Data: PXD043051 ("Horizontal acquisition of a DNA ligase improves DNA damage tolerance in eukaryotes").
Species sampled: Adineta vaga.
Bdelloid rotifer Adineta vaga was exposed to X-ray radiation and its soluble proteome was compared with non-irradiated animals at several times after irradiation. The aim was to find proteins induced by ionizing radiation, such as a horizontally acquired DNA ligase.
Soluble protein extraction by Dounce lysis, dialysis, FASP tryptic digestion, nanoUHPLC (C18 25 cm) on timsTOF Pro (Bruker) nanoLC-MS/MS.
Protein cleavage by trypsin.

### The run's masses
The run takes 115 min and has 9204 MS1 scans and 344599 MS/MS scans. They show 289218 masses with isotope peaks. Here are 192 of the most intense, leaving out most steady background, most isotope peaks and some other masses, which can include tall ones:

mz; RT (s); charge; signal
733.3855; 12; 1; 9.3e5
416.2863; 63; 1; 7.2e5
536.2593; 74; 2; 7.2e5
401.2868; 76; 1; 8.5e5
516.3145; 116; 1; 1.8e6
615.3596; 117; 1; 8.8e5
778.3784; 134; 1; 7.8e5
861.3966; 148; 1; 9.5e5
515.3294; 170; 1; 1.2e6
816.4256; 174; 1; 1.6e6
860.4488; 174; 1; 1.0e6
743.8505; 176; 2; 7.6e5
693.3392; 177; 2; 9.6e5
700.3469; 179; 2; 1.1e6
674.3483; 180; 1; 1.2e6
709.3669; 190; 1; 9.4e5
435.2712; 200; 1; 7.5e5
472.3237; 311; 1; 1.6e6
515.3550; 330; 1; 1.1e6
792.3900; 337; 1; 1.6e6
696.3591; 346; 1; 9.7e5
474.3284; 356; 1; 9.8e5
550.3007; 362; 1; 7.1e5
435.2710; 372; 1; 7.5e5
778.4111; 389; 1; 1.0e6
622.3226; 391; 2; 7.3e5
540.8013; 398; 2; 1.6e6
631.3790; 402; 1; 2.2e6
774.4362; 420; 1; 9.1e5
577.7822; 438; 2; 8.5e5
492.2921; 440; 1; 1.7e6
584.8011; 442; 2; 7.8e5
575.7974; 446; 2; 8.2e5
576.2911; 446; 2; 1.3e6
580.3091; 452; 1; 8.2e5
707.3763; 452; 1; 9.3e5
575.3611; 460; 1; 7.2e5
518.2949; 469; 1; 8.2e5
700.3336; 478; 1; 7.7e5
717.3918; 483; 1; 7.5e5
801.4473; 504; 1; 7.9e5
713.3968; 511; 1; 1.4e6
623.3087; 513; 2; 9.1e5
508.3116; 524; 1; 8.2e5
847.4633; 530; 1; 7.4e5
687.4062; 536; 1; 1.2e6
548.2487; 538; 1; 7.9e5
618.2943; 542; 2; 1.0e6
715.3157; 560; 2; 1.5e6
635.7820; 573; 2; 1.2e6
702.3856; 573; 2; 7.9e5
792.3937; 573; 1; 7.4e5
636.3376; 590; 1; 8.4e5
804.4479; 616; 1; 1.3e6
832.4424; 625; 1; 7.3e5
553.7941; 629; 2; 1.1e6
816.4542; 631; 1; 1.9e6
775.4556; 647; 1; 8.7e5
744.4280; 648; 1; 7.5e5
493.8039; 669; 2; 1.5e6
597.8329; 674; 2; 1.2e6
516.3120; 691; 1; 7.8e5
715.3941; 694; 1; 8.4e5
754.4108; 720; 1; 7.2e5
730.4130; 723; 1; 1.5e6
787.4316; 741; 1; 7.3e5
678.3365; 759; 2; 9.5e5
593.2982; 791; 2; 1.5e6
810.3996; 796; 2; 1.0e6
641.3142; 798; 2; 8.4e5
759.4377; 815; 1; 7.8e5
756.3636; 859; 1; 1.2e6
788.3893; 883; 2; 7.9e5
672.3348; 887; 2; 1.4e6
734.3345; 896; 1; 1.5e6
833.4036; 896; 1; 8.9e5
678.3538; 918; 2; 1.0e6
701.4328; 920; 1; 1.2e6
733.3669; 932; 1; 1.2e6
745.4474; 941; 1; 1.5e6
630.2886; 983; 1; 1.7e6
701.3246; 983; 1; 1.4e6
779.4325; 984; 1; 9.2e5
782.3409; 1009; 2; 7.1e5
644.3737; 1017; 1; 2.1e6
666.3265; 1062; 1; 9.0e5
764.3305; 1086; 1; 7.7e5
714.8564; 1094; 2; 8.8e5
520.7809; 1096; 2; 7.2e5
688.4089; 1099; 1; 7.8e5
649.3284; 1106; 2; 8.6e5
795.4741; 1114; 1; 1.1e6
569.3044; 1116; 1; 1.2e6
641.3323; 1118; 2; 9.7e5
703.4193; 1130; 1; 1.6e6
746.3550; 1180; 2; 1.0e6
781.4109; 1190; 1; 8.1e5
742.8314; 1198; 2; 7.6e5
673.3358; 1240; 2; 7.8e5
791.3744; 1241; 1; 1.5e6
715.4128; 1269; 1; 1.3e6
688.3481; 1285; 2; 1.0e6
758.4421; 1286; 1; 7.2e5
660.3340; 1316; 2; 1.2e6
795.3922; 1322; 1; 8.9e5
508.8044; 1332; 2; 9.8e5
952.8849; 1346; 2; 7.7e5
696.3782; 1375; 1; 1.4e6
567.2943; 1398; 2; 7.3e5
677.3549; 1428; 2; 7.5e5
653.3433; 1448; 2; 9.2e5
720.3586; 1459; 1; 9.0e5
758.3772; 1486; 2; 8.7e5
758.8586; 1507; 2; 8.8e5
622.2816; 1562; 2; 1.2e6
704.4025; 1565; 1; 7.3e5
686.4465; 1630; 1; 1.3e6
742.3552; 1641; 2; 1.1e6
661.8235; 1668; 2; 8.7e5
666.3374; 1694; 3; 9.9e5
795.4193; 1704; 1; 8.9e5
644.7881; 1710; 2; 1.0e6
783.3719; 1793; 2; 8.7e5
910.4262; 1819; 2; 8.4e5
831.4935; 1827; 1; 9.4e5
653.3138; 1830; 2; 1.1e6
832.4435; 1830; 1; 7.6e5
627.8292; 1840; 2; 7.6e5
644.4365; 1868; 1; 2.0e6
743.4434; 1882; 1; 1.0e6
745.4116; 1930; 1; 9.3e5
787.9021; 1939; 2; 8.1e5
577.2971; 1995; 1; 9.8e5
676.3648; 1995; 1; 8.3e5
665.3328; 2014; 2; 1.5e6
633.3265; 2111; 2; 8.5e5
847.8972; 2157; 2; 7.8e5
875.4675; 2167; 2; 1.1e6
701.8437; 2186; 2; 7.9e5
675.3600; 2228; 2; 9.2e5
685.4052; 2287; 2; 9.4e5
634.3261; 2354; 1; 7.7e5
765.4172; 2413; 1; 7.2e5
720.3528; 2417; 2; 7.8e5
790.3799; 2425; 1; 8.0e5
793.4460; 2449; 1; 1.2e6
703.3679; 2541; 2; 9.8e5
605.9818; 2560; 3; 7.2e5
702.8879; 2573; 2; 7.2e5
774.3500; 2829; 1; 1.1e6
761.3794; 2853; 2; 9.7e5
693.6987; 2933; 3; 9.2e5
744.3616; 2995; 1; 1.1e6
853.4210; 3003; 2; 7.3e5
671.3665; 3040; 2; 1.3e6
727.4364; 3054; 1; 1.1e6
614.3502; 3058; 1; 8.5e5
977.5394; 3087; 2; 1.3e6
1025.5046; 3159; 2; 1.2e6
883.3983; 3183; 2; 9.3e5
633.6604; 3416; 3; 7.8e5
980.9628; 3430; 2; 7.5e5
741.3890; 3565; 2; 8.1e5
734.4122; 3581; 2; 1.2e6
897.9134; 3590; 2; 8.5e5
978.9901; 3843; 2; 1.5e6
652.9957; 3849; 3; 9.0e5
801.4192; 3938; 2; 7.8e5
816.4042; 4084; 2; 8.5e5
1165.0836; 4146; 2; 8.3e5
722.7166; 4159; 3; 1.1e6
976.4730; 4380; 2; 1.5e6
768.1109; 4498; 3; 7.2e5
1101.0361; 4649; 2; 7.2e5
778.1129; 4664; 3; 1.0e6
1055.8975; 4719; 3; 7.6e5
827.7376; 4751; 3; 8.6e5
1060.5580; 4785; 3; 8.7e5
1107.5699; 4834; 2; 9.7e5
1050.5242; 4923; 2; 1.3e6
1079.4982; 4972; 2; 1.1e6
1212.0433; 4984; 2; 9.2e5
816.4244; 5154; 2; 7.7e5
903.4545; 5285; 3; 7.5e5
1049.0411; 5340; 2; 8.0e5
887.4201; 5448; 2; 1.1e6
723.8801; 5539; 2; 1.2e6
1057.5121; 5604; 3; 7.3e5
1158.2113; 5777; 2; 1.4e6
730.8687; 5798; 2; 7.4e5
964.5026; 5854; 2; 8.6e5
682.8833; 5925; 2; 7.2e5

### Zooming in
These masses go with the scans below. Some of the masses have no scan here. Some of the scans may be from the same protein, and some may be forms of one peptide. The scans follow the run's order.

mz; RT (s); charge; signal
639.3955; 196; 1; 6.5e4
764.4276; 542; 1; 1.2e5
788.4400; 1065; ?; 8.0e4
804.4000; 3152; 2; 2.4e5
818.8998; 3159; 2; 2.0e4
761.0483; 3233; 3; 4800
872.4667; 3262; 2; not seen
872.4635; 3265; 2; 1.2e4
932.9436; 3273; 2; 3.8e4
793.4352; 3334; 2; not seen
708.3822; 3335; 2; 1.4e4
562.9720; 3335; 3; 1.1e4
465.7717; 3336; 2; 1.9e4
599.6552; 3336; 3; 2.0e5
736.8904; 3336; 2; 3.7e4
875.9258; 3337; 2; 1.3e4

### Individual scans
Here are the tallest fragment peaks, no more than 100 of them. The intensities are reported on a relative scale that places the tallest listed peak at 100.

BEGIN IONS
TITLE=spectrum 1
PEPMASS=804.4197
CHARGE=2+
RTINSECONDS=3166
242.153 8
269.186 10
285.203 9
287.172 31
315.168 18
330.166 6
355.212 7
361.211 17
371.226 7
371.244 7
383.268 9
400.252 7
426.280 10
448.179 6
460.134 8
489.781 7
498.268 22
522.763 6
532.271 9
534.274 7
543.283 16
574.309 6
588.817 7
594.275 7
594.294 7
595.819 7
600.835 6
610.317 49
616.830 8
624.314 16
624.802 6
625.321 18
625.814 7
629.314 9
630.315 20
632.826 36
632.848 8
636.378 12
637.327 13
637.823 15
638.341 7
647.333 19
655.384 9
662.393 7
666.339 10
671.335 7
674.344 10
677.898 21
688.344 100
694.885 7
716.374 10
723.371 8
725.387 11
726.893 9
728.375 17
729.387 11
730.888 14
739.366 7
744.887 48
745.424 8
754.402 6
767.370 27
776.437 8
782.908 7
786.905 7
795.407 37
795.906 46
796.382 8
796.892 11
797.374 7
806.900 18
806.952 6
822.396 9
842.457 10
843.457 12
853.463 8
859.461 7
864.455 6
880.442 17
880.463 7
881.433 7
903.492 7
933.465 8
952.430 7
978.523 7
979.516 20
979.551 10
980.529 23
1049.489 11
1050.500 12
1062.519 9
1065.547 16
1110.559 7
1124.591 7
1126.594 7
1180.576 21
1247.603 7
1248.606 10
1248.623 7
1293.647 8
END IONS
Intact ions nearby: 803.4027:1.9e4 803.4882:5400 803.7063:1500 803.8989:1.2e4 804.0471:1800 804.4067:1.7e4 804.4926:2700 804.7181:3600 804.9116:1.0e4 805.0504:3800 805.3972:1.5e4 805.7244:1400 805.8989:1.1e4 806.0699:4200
Assignments:
242.153: internal QL
287.172: a4
315.168: b4
361.211: y3
498.268: y4
543.283: b6
624.314: b12^2+
629.314: y5
630.315: b7
638.341: y11-H2O^2+
647.333: y11^2+
688.344: b13^2+
716.374: y13-H2O^2+
725.387: y13^2+
728.375: y6
744.887: b14^2+
767.370: b8
795.407: parent-H2O^2+
795.906: parent-NH3^2+
880.442: b9
978.523: y8
979.516: b10
1065.547: y9
1110.559: b11
1180.576: y10
1247.603: b12
1248.606: b12 isotope
1293.647: y11
Matches:
#1 TGGVLDSHLVMHQLT	very high, 99%

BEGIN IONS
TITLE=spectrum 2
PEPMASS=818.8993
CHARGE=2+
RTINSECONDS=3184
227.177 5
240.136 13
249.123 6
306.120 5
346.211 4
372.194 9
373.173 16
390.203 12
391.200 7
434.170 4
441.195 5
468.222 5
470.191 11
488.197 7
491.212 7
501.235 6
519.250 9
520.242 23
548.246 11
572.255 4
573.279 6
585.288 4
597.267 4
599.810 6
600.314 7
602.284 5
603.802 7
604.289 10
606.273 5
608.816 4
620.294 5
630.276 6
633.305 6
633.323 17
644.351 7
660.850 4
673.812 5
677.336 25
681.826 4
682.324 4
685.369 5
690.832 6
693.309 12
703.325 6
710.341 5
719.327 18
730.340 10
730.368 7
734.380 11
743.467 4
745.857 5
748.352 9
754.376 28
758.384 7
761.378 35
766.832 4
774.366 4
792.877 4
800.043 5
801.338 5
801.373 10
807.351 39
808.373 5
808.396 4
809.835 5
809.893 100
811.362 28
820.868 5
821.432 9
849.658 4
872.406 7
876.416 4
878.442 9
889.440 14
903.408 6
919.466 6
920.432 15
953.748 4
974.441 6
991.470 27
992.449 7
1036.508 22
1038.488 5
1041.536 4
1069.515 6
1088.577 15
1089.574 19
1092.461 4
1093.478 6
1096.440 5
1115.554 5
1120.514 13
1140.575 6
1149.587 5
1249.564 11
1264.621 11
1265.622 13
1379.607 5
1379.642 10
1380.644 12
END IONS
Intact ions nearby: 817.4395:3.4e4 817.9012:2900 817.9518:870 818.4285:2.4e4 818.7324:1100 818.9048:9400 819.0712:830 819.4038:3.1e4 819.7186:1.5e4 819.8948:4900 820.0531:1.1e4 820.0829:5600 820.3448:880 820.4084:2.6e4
Assignments:
240.136: b2-H2O
372.194: y6-H2O^2+
373.173: b3
391.200: y3
470.191: b4-H2O
488.197: b4
491.212: internal N(+0.98)DLF
520.242: y4
633.323: y5
681.826: y11-NH3^2+
682.324: y11-NH3^2+ isotope
730.340: b6-H2O
745.857: y12-NH3^2+
748.352: b6
754.376: y12^2+
761.378: y6
809.893: parent-H2O^2+
872.406: y7-NH3
876.416: b7
889.440: y7
1036.508: y8
1149.587: y9
1264.621: y10
1265.622: y10 isotope
1379.642: y11
1380.644: y11 isotope
Matches:
#1 EKN(+0.98)DLFQQLESER	low, 50%
#2 EKN(+0.98)DIFQQLESER	low, 50%
These differ only by I and L, which have the same mass.

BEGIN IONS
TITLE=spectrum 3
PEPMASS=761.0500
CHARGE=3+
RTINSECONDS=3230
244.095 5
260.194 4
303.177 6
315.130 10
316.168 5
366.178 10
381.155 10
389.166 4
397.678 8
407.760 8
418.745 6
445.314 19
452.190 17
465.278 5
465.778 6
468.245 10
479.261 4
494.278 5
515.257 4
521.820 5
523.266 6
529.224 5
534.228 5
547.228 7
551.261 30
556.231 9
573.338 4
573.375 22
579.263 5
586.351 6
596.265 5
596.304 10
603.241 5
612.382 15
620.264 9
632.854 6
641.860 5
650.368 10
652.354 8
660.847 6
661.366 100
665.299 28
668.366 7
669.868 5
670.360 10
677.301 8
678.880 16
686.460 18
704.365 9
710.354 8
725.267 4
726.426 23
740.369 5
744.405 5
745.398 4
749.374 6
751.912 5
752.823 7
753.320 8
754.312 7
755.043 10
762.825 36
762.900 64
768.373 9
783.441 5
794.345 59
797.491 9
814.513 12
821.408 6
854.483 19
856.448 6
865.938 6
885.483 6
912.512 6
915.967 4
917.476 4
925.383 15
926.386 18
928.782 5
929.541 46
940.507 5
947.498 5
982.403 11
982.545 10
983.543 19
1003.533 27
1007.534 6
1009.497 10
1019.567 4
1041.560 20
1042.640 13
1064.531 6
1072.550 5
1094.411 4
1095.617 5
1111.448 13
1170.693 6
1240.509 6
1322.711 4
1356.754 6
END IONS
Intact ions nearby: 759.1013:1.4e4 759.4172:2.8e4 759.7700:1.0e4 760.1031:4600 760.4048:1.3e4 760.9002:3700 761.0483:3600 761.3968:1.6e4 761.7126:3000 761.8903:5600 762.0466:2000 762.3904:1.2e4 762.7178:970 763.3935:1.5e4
Assignments:
244.095: internal QD
260.194: y2
315.130: internal QDA
381.155: b3
389.166: b7-NH3^2+
397.678: b7^2+
407.760: y6^2+
445.314: y3
452.190: b4
465.278: y7^2+
521.820: y8^2+
523.266: a5
534.228: b5-NH3
547.228: b10-H2O^2+
551.261: b5
556.231: b10^2+
573.375: y4
620.264: b11^2+
641.860: y10-NH3^2+
650.368: y10^2+
665.299: b6
669.868: y11-H2O^2+
670.360: y11-NH3^2+
678.880: y11^2+
686.460: y5
744.405: y12^2+
755.043: parent-H2O^3+
794.345: b7
797.491: y6-NH3
814.513: y6
865.938: y14^2+
912.512: y7-NH3
925.383: b8
929.541: y7
982.403: b9
1042.640: y8
1072.550: y18^2+
1094.411: b10-NH3
1111.448: b10
1170.693: y9
1356.754: y11
Matches:
#1 HQDAVNEMGEQIDQLQK(+57.02)LK	low, 45%
#2 HQDAVNEMGEQIDQLQK(+57.02)IK	low, 45%
#3 other	very low, 10%
These differ only by I and L, which have the same mass.

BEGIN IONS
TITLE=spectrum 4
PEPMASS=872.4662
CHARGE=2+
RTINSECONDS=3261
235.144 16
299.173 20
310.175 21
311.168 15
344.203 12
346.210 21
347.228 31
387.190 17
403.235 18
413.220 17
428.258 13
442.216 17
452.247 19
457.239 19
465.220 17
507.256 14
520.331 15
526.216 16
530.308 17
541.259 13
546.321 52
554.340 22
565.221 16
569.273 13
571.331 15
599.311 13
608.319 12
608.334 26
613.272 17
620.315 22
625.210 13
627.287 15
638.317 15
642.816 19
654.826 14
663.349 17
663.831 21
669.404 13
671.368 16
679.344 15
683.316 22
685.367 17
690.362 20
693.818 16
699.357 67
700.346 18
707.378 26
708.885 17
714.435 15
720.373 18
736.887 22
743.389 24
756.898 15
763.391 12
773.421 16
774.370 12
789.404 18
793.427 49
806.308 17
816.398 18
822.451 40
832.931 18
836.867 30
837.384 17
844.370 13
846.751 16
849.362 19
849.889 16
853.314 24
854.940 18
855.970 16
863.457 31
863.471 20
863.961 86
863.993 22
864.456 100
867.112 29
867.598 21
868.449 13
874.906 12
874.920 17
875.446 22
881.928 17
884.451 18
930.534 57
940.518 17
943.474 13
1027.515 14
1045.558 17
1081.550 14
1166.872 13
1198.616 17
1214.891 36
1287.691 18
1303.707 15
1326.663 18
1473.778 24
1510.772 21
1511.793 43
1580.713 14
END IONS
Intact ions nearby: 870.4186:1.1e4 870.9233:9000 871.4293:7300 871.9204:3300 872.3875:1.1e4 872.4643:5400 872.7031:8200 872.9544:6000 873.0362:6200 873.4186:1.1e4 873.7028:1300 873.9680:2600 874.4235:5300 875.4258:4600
Assignments:
299.173: internal LGQ
311.168: b4-H2O
347.228: y3
457.239: b5
546.321: y5
654.826: b12-H2O^2+
663.831: b12^2+
671.368: a7
699.357: b7
736.887: y13^2+
793.427: y14^2+
863.457: parent-H2O^2+
863.961: parent-NH3^2+
864.456: parent-NH3^2+ isotope
930.534: y8
1045.558: y9
1198.616: b11
1287.691: y11
1326.663: b12
1510.772: b14
Matches:
#1 GTLGQLEDLRDQALSK	very high, 98%

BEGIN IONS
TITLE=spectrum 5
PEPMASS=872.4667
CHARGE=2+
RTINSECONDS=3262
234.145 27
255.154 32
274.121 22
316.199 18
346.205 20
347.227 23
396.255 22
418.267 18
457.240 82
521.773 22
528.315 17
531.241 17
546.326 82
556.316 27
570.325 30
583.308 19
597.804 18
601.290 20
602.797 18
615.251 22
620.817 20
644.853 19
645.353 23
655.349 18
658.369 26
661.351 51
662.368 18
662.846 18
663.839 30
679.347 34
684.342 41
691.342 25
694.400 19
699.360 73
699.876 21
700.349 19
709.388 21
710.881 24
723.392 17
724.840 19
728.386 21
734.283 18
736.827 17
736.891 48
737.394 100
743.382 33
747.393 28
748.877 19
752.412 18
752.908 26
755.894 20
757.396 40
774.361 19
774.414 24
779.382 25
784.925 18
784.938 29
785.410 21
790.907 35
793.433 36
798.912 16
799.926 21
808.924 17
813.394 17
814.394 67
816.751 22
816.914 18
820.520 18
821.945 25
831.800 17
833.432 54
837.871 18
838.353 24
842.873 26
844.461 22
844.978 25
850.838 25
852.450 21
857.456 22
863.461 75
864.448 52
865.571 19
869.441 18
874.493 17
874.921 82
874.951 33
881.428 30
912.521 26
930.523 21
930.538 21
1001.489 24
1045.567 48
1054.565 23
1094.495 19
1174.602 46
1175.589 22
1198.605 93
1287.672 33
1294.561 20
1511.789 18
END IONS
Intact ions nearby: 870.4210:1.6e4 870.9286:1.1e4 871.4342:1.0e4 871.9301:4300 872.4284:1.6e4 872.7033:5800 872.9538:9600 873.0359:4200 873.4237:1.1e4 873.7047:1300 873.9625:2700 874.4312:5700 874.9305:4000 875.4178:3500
Same precursor as scan 4 and at about the same time. Recurring here: that scan's b12^2+, y3, y5, y8, y9, y11, y13^2+ and y14^2+.
Assignments:
234.145: y2
347.227: y3
418.267: y4
457.240: b5
528.315: y5-H2O
546.326: y5
570.325: b6
661.351: y6
663.839: b12^2+
699.360: b7
699.876: y12-NH3^2+
728.386: y13-NH3^2+
736.891: y13^2+
747.393: b14-NH3^2+
755.894: b14^2+
784.925: y14-NH3^2+
790.907: b15-NH3^2+
793.433: y14^2+
814.394: b8
863.461: parent-H2O^2+
912.521: y8-H2O
930.538: y8
1045.567: y9
1174.602: y10
1198.605: b11
1287.672: y11
Matches:
#1 GTLGQLEDLRDQALSK	very high, 99%

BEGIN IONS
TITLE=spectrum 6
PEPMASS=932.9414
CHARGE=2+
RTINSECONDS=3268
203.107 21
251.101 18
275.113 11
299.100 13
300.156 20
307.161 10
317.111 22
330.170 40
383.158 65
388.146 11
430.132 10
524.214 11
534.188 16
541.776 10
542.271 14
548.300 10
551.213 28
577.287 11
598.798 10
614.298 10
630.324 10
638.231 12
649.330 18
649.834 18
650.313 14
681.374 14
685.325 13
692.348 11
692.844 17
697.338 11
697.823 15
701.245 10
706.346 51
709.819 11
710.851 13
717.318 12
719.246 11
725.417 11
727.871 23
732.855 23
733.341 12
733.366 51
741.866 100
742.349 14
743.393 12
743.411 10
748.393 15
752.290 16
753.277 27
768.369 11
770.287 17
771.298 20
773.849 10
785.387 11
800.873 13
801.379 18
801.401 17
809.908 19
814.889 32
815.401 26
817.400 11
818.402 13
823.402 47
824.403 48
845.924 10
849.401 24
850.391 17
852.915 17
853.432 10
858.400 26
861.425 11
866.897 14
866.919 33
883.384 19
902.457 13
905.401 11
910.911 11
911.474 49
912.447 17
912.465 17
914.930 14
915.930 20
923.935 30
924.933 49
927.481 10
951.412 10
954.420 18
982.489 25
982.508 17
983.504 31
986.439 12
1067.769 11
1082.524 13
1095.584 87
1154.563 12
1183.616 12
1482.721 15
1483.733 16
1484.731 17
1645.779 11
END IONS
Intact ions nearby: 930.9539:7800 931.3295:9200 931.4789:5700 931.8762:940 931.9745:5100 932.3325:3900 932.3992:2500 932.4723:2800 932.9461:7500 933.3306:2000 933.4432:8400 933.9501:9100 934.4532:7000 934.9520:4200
Assignments:
203.107: a2
251.101: internal YS
299.100: internal SDN-H2O
300.156: internal EVA
317.111: internal SDN
330.170: b3
383.158: y3
388.146: internal SDNA
548.300: b10^2+
551.213: y5-NH3
649.330: b12^2+
649.834: b12^2+ isotope
697.338: b13-H2O^2+
697.823: b13-NH3^2+
706.346: b13^2+
732.855: y13^2+
733.341: b14-NH3^2+
741.866: b14^2+
748.393: b7
752.290: y7-H2O
753.277: y7-NH3
768.369: y14^2+
770.287: y7
814.889: b15-NH3^2+
823.402: b15^2+
858.400: b16-NH3^2+
866.919: b16^2+
883.384: y8
911.474: b8
923.935: parent-H2O^2+
954.420: y9
982.508: b9
1095.584: b10
1482.721: b14
1483.733: b14 isotope
1484.731: b14 2nd isotope
1645.779: b15
Matches:
#1 TEVAPHLYAISDNAYSN	very high, 99%

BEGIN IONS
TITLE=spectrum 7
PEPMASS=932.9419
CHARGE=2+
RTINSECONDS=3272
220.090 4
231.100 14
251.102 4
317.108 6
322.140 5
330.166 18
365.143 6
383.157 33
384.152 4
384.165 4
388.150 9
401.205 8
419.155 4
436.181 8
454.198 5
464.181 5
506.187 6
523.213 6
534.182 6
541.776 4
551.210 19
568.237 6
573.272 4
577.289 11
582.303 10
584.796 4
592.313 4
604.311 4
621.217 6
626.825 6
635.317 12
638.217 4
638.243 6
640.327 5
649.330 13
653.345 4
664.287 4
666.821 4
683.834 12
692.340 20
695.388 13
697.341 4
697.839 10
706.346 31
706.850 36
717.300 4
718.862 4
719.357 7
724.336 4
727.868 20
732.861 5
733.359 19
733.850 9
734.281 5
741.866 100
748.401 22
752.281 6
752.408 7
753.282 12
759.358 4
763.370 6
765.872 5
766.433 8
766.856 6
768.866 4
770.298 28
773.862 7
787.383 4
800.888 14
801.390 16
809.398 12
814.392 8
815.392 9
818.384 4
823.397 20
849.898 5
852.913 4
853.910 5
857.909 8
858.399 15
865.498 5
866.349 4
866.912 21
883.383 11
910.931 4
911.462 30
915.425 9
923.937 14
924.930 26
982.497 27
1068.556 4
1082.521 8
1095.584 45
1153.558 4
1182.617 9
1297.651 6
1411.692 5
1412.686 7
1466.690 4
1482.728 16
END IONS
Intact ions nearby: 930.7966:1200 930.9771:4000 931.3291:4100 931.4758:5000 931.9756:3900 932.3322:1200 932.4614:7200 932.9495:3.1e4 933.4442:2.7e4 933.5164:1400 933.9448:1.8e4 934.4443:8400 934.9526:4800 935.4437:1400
The same precursor as scan 6 and at about the same time. The peaks in common include scan 6's b13^2+, b14, b14^2+, b15^2+, b16^2+, y3, y7 and y8.
Assignments:
220.090: y2
231.100: b2
251.102: internal YS
317.108: internal SDN
322.140: internal AYS
330.166: b3
365.143: y3-H2O
383.157: y3
388.150: internal SDNA
401.205: b4
436.181: y4-H2O
454.198: y4
464.181: internal DNAY
551.210: y5-NH3
568.237: y5
582.303: internal PHLYA
635.317: b6
640.327: b12-H2O^2+
649.330: b12^2+
695.388: internal PHLYAI
697.341: b13-H2O^2+
697.839: b13-NH3^2+
706.346: b13^2+
706.850: b13^2+ isotope
724.336: y13-NH3^2+
732.861: b14-H2O^2+
733.359: b14-NH3^2+
741.866: b14^2+
748.401: b7
752.281: y7-H2O
759.358: y14-H2O^2+
770.298: y7
814.392: b15-H2O^2+
823.397: b15^2+
857.909: b16-H2O^2+
858.399: b16-NH3^2+
866.349: y8-NH3
866.912: b16^2+
883.383: y8
911.462: b8
923.937: parent-H2O^2+
982.497: b9
1095.584: b10
1182.617: b11
1297.651: b12
1411.692: b13
1412.686: b13 isotope
1482.728: b14
Matches:
#1 TEVAPHLYAISDNAYSN	very high, 99%

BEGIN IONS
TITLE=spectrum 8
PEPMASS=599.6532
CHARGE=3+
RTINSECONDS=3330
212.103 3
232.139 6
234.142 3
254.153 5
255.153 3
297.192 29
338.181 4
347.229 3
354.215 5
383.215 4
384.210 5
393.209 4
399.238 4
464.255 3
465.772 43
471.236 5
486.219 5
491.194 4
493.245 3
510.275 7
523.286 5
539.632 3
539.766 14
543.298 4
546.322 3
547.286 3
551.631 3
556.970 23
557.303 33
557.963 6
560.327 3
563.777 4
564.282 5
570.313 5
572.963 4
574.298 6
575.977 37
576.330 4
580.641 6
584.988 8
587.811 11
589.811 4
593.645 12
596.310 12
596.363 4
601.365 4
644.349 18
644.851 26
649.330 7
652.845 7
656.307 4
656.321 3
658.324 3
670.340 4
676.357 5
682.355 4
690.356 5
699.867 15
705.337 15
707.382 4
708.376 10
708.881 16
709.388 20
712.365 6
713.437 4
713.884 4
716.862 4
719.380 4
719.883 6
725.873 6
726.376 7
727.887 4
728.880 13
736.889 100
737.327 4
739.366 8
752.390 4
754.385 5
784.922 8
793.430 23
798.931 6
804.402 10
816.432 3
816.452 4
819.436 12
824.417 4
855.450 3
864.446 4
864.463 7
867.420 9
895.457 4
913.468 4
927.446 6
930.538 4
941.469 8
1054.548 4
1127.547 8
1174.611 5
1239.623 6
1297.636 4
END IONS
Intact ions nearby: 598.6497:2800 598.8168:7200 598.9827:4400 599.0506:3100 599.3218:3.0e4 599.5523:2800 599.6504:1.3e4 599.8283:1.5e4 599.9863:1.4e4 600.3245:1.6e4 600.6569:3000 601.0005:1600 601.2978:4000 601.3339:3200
Against scan 5, the neutral mass is about 53.02 Da heavier. Shared peaks include that scan's y2, y3, y5, y8, y10, y13^2+ and y14^2+. Shifted by that mass, divided by the ion's charge: that scan's b7 to 752.390 (b8 here), b8 to 867.420 (b9 here), b12^2+ to 690.356 (b13^2+ here).
Assignments:
212.103: b3
234.142: y2
347.229: y3
465.772: y8^2+
486.219: internal QLED
493.245: b6-NH3
510.275: b6
523.286: y9^2+
546.322: y5
556.970: y15^3+
557.303: y15^3+ isotope
575.977: y16^3+
587.811: y10^2+
593.645: parent-H2O^3+
644.349: y11^2+
644.851: y11^2+ isotope
690.356: b13^2+
699.867: y12-NH3^2+
708.376: y12^2+
708.881: y12^2+ isotope
709.388: y12^2+ 2nd isotope
716.862: b14-H2O^2+
725.873: b14^2+
726.376: b14^2+ isotope
727.887: y13-H2O^2+
736.889: y13^2+
752.390: b8
784.922: y14-NH3^2+
793.430: y14^2+
867.420: b9
930.538: y8
1174.611: y10
Matches:
#1 AGT(-18.01)LGQLEDLRDQALSK	high, 85%
#2 other	very low, 15%

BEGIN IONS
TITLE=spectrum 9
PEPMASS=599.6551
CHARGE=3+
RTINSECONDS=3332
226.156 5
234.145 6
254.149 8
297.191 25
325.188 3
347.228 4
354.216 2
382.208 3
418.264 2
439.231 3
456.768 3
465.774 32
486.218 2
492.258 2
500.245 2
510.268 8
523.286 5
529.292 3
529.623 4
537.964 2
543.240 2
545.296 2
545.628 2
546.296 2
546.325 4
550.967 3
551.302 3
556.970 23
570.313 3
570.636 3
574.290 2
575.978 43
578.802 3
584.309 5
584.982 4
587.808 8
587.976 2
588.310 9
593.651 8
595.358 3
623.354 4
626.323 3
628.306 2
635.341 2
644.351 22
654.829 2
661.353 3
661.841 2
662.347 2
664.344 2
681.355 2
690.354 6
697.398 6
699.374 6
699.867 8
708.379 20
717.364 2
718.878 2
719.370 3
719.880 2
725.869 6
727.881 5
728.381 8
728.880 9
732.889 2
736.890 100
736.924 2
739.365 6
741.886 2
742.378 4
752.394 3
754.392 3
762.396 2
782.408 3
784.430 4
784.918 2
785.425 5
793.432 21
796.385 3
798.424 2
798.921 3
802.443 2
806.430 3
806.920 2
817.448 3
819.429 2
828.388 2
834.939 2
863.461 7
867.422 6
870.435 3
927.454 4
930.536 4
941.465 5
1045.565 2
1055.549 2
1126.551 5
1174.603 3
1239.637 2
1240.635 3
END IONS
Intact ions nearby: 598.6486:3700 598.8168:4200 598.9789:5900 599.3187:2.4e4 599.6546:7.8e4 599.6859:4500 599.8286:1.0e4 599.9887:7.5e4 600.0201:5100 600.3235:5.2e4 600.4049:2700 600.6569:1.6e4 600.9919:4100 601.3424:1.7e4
The same precursor as scan 8 and at about the same time. The peaks in common include that scan's y10, y10^2+, y11^2+, y12^2+, y13^2+, y14^2+, y15^3+ and y16^3+.
Assignments:
234.145: y2
254.149: internal GT(-18.01)L
297.191: a4
325.188: b4
347.228: y3
354.216: a5
382.208: b5
418.264: y4
456.768: y8-H2O^2+
465.774: y8^2+
486.218: internal QLED
492.258: b6-H2O
500.245: internal DLRD
510.268: b6
523.286: y9^2+
529.292: y5-NH3
546.325: y5
556.970: y15^3+
575.978: y16^3+
578.802: y10-H2O^2+
587.808: y10^2+
588.310: y10^2+ isotope
593.651: parent-H2O^3+
595.358: a7
623.354: b7
626.323: b12^2+
635.341: y11-H2O^2+
644.351: y11^2+
661.353: y6
690.354: b13^2+
699.374: y12-H2O^2+
699.867: y12-NH3^2+
708.379: y12^2+
717.364: b14-NH3^2+
725.869: b14^2+
727.881: y13-H2O^2+
728.381: y13-NH3^2+
728.880: y13-NH3^2+ isotope
736.890: y13^2+
752.394: b8
782.408: b15^2+
784.430: y14-H2O^2+
784.918: y14-NH3^2+
793.432: y14^2+
817.448: y7
863.461: y16^2+
867.422: b9
930.536: y8
1045.565: y9
1174.603: y10
Matches:
#1 AGT(-18.01)LGQLEDLRDQALSK	high, 90%

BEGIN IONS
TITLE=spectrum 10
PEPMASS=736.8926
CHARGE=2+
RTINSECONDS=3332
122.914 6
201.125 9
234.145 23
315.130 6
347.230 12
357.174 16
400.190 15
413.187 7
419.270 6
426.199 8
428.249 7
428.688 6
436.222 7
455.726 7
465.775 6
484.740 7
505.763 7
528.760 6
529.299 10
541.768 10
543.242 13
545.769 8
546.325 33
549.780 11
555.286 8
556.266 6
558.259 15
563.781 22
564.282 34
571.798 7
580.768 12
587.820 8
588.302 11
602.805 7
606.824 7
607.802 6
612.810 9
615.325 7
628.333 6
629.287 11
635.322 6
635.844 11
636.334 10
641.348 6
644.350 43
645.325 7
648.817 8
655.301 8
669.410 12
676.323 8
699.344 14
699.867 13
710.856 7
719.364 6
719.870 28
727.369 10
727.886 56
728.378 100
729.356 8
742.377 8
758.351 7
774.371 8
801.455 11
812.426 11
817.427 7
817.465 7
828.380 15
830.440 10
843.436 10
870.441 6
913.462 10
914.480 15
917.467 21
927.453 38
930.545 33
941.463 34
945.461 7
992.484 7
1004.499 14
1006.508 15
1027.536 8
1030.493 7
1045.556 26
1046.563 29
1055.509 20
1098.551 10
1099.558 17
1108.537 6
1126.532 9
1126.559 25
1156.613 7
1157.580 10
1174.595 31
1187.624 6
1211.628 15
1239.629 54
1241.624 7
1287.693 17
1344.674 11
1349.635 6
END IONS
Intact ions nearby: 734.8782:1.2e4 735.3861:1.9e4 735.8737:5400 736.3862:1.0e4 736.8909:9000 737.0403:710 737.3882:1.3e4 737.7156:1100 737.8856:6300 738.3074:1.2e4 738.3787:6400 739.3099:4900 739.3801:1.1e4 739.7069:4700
Compared with scan 4, the neutral mass is about 271.15 Da lighter. Recurring here: that scan's y3, y5, y8, y9 and y11. Moved by the same mass: scan 4's b11 to 927.453 (b8 here), b12 to 1055.509 (b9 here), b14 to 1239.629 (b11 here).
Assignments:
201.125: internal LS
234.145: y2
315.130: internal DQA
347.230: y3
465.775: y8^2+
529.299: y5-NH3
543.242: b5
546.325: y5
563.781: b10^2+
635.844: y11-NH3^2+
644.350: y11^2+
699.867: y12-NH3^2+
727.886: parent-H2O^2+
728.378: parent-NH3^2+
812.426: b7
817.465: y7
927.453: b8
930.545: y8
1027.536: y9-H2O
1045.556: y9
1046.563: y9 isotope
1055.509: b9
1098.551: a10
1108.537: b10-H2O
1126.559: b10
1156.613: y10-H2O
1157.580: y10-NH3
1174.595: y10
1239.629: b11
1287.693: y11
Matches:
#1 GQLEDLRDQALSK	very high, 99%

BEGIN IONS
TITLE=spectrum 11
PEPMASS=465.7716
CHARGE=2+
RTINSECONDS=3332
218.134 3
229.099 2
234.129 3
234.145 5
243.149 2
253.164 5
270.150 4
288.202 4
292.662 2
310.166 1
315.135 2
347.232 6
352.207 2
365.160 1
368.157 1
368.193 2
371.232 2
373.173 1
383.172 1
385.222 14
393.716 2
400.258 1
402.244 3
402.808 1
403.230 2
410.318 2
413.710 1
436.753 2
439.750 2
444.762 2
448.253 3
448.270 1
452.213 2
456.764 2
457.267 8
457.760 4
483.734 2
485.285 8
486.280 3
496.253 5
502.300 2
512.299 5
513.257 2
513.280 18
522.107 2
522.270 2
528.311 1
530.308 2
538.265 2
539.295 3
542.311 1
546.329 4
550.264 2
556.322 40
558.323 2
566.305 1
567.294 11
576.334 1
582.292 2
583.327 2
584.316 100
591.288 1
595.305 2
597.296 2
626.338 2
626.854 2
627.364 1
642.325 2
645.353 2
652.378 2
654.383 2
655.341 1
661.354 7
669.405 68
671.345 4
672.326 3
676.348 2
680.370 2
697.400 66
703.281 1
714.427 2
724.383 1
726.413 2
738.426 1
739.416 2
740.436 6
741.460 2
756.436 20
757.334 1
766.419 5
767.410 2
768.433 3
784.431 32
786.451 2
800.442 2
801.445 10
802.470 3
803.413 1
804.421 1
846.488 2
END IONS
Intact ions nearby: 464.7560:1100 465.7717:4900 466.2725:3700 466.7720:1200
Relative to scan 10, this peptide measures about 542.24 Da lighter. The two peak together, so the shorter may have broken off the longer in the ion source. The peaks in common include scan 10's y2, y3 and y5. Moved by the same mass, divided by the ion's charge: scan 10's b8 to 385.222 (b3 here), b9 to 513.280 (b4 here), b10 to 584.316 (b5 here), b10^2+ to 292.662 (b5^2+ here), b11 to 697.400 (b6 here).
Assignments:
234.145: y2
253.164: b2-NH3
292.662: b5^2+
347.232: y3
368.193: b3-NH3
385.222: b3
400.258: y4-H2O
456.764: parent-H2O^2+
457.267: parent-NH3^2+
485.285: a4
496.253: b4-NH3
513.280: b4
528.311: y5-H2O
546.329: y5
556.322: a5
566.305: b5-H2O
567.294: b5-NH3
584.316: b5
661.354: y6
669.405: a6
680.370: b6-NH3
697.400: b6
756.436: a7
766.419: b7-H2O
767.410: b7-NH3
784.431: b7
Matches:
#1 LRDQALSK	very high, 99%

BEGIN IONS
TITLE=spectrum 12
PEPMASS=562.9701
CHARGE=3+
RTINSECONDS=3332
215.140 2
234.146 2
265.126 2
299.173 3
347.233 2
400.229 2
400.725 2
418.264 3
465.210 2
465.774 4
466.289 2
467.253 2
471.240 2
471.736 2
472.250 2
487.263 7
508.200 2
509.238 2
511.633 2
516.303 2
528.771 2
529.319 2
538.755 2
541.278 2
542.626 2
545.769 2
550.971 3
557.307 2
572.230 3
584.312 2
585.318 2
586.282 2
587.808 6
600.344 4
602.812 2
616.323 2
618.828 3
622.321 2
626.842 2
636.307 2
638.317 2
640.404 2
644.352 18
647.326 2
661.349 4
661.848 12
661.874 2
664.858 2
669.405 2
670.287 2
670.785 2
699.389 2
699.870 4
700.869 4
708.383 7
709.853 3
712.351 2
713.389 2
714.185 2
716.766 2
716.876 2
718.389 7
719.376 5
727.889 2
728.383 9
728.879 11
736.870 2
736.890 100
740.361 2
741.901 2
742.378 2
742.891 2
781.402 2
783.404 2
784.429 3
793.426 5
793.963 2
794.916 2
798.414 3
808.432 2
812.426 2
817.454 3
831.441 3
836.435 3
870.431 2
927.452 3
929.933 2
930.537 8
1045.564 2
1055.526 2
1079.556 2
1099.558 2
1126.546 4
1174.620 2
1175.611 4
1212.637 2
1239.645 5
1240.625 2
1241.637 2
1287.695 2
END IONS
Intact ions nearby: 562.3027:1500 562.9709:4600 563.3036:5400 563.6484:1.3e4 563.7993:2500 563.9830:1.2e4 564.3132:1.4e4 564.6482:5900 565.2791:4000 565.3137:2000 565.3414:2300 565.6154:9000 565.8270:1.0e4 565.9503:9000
Relative to scan 4, the neutral mass is about 57.03 Da lighter. The peaks in common include that scan's y3, y8, y9, y11, y13^2+ and y14^2+.
Assignments:
215.140: b2
234.146: y2
299.173: internal LGQ
347.233: y3
400.229: y7-H2O^2+
418.264: y4
465.774: y8^2+
587.808: y10^2+
644.352: y11^2+
661.349: y6
661.848: b12-H2O^2+
699.870: y12-NH3^2+
708.383: y12^2+
718.389: b13-H2O^2+
727.889: y13-H2O^2+
728.383: y13-NH3^2+
728.879: y13-NH3^2+ isotope
736.890: y13^2+
784.429: y14-H2O^2+
793.426: y14^2+
817.454: y7
930.537: y8
1045.564: y9
1174.620: y10
1287.695: y11
Matches:
#1 TLGQLEDLRDQALSK	very high, 99%

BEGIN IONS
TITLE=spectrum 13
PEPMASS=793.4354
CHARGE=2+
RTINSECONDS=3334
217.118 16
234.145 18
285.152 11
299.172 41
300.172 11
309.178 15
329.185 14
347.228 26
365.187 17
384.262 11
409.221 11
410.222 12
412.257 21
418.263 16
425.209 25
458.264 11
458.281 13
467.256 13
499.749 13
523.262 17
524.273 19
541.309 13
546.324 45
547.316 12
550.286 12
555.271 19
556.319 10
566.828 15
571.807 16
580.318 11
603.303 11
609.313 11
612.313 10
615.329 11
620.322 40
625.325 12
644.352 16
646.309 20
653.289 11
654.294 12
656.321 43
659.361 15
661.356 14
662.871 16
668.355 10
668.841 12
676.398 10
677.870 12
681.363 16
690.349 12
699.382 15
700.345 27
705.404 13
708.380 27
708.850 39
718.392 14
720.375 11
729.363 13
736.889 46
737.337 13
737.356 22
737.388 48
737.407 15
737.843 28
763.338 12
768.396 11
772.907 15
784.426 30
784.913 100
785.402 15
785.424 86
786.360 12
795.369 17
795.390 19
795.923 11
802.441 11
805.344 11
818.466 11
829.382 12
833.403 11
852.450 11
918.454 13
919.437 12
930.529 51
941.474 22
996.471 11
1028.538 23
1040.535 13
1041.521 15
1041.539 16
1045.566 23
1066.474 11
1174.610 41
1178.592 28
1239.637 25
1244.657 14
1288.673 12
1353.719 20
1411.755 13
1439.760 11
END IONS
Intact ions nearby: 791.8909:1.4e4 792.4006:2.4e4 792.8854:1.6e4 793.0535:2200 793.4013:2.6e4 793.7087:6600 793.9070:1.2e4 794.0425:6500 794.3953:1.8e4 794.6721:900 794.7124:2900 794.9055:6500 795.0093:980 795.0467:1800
Compared with scan 12, this peptide measures about 101.03 Da lighter. Recurring here: scan 12's y4, y6, y8, y9, y10, y11^2+, y12^2+ and y13^2+.
Assignments:
217.118: y2-NH3
234.145: y2
299.172: b3
347.228: y3
384.262: a4
412.257: b4
418.263: y4
524.273: b5-NH3
546.324: y5
620.322: b11^2+
644.352: y11^2+
656.321: b6
661.356: y6
668.355: b12-NH3^2+
699.382: y12-H2O^2+
708.380: y12^2+
720.375: b13^2+
736.889: y13^2+
737.388: y13^2+ isotope
784.426: parent-H2O^2+
784.913: parent-NH3^2+
930.529: y8
1028.538: y9-NH3
1040.535: b9
1041.539: b9 isotope
1045.566: y9
1174.610: y10
1239.637: b11
1411.755: a13
1439.760: b13
Matches:
#1 LGQLEDLRDQALSK	very high, 99%

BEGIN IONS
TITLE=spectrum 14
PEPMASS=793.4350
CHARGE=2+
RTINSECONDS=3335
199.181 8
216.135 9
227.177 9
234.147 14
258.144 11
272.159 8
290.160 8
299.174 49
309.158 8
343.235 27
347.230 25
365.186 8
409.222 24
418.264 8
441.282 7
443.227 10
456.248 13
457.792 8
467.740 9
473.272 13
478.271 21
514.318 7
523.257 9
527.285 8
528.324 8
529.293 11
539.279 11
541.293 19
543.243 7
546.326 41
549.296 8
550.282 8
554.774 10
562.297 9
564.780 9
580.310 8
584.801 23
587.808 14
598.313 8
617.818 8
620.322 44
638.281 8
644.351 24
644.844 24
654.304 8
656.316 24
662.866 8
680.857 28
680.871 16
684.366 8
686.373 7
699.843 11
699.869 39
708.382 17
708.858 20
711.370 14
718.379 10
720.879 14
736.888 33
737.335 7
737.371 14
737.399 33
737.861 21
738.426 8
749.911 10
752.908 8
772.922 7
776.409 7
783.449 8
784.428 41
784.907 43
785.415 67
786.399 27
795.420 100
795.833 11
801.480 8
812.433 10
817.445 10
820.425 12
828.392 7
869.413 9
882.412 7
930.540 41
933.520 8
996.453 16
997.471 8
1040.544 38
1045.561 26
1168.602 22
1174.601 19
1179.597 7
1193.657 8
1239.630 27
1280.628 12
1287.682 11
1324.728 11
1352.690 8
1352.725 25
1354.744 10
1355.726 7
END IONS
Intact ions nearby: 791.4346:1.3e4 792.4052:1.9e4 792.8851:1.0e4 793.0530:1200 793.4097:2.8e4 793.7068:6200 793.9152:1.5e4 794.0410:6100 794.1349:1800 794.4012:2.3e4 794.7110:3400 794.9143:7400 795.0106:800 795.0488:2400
The same precursor as scan 13 and at about the same time. The peaks in common include that scan's y4, y5, y8, y9, y10, y11^2+, y12^2+ and y13^2+.
Assignments:
216.135: y2-H2O
234.147: y2
272.159: internal ALS
299.174: b3
347.230: y3
418.264: y4
528.324: y5-H2O
529.293: y5-NH3
541.293: b5
546.326: y5
584.801: b10^2+
587.808: y10^2+
620.322: b11^2+
644.351: y11^2+
656.316: b6
699.869: y12-NH3^2+
708.382: y12^2+
711.370: b13-H2O^2+
736.888: y13^2+
784.428: parent-H2O^2+
784.907: parent-NH3^2+
785.415: parent-NH3^2+ isotope
817.445: y7
930.540: y8
1040.544: b9
1045.561: y9
1168.602: b10
1174.601: y10
1239.630: b11
1287.682: y11
1324.728: a12
1352.725: b12
Matches:
#1 LGQLEDLRDQALSK	very high, 99%

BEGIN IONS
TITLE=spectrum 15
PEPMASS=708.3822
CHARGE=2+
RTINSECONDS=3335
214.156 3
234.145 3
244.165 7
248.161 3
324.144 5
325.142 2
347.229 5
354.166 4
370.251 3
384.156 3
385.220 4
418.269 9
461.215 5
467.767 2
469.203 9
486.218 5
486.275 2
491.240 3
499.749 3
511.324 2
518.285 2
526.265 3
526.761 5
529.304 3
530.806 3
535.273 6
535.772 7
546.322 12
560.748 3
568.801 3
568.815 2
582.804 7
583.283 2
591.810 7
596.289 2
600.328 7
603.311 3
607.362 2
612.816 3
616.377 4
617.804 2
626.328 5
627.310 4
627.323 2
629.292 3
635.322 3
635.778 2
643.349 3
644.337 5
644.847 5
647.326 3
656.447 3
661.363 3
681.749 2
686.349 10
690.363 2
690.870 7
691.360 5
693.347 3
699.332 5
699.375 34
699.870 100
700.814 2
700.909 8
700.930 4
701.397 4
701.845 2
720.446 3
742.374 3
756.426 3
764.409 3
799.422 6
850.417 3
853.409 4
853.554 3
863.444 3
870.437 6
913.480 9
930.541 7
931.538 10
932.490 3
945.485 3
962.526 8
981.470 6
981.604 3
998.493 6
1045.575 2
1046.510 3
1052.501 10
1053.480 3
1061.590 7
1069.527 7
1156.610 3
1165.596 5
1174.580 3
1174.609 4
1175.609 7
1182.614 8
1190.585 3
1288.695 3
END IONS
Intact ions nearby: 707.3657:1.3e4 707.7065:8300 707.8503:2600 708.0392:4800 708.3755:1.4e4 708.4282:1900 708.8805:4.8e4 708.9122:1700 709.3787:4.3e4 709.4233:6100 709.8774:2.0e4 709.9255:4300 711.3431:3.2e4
Compared with scan 10, this peptide measures about 57.02 Da lighter. Recurring here: that scan's y2, y3, y5, y8, y9, y10 and y11^2+. Shifted by that mass, divided by the ion's charge: that scan's b5 to 486.218 (b4 here), b8 to 870.437 (b7 here), b9 to 998.493 (b8 here), b10 to 1069.527 (b9 here), b10^2+ to 535.273 (b9^2+ here).
Assignments:
214.156: a2
234.145: y2
347.229: y3
354.166: b3-NH3
385.220: internal DLR
418.269: y4
486.218: b4
491.240: b8-NH3^2+
499.749: b8^2+
526.265: b9-H2O^2+
526.761: b9-NH3^2+
529.304: y5-NH3
535.273: b9^2+
535.772: b9^2+ isotope
546.322: y5
582.804: b10-H2O^2+
591.810: b10^2+
626.328: b11-H2O^2+
635.322: b11^2+
643.349: y6-H2O
644.337: y11^2+
661.363: y6
699.375: parent-H2O^2+
699.870: parent-NH3^2+
853.409: b7-NH3
870.437: b7
930.541: y8
981.470: b8-NH3
998.493: b8
1045.575: y9
1052.501: b9-NH3
1069.527: b9
1156.610: y10-H2O
1165.596: b10-NH3
1174.609: y10
1182.614: b10
Matches:
#1 QLEDLRDQALSK	very high, 99%

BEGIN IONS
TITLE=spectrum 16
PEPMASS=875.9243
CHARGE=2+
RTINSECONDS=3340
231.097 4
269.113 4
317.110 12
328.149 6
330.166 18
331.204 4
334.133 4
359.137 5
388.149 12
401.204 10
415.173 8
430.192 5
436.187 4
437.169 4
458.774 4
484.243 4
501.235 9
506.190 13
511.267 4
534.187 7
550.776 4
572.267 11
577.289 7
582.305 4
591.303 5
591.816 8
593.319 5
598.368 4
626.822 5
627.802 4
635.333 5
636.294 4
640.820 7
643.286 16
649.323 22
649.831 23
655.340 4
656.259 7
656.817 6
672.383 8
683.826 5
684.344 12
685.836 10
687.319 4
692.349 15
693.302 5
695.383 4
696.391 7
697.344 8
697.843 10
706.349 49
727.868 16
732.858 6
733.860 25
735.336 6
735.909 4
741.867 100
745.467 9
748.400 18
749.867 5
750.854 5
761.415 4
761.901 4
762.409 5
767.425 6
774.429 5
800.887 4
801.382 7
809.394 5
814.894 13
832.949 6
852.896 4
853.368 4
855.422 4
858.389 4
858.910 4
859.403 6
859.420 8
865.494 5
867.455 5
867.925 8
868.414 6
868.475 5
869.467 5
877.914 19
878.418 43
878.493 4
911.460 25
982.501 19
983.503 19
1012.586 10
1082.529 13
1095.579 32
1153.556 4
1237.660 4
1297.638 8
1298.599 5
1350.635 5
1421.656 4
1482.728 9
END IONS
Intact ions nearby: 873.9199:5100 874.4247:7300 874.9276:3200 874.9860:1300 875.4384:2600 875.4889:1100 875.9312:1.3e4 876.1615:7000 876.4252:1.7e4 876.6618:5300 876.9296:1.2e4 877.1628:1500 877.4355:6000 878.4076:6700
Relative to scan 6, the neutral mass is about 114.03 Da lighter. Shared peaks include scan 6's b7, b8, b9, b10, b12^2+, b13^2+, b14 and b14^2+. Shifted by that mass: scan 6's y7 to 656.259 (y6 here).
Assignments:
231.097: b2
269.113: y2
317.110: internal SDN
330.166: b3
388.149: internal SDNA
401.204: b4
430.192: internal ISDN
436.187: y4-H2O
437.169: y4-NH3
511.267: internal PHLY
582.305: internal PHLYA
591.816: b11^2+
649.323: b12^2+
656.259: y6
697.344: b13-H2O^2+
697.843: b13-NH3^2+
706.349: b13^2+
732.858: b14-H2O^2+
741.867: b14^2+
748.400: b7
814.894: b15-NH3^2+
911.460: b8
982.501: b9
983.503: b9 isotope
1095.579: b10
1297.638: b12
1350.635: y12
1421.656: y13
1482.728: b14
Matches:
#1 TEVAPHLYAISDNAYS	very high, 99%

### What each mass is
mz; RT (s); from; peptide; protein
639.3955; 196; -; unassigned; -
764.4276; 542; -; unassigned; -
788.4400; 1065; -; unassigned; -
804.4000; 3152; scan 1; TGGVLDSHLVMHQLT; a variant or close relative of Myosin heavy chain (A0A814KYG7)
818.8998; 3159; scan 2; EKN(+0.98)DLFQQLESER (I or L uncertain); a variant or close relative of Myosin heavy chain (A0A814KYG7)
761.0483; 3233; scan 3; HQDAVNEMGEQIDQLQK(+57.02)LK (I or L uncertain); a variant or close relative of Myosin heavy chain (A0A814KYG7)
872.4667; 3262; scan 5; GTLGQLEDLRDQALSK; a variant or close relative of Myosin heavy chain (A0A814KYG7)
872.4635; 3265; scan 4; GTLGQLEDLRDQALSK; a variant or close relative of Myosin heavy chain (A0A814KYG7)
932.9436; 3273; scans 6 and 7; TEVAPHLYAISDNAYSN; a variant or close relative of Myosin heavy chain (A0A814KYG7)
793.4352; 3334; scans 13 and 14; LGQLEDLRDQALSK; a variant or close relative of Myosin heavy chain (A0A814KYG7)
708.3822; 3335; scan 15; QLEDLRDQALSK; a variant or close relative of Myosin heavy chain (A0A814KYG7)
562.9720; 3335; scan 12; TLGQLEDLRDQALSK; a variant or close relative of Myosin heavy chain (A0A814KYG7)
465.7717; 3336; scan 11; LRDQALSK; a variant or close relative of Myosin heavy chain (A0A814KYG7)
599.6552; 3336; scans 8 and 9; AGT(-18.01)LGQLEDLRDQALSK; a variant or close relative of Myosin heavy chain (A0A814KYG7)
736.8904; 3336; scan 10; GQLEDLRDQALSK; a variant or close relative of Myosin heavy chain (A0A814KYG7)
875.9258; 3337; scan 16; TEVAPHLYAISDNAYS; a variant or close relative of Myosin heavy chain (A0A814KYG7)

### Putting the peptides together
- Scans 1, 2, 3, 4, 5, 6, 7, 8, 9, 10, 11, 12, 13, 14, 15 and 16: 12 peptides of Myosin heavy chain (EDS130_LOCUS17796, A0A814KYG7, Adineta ricciae) or of its close relatives.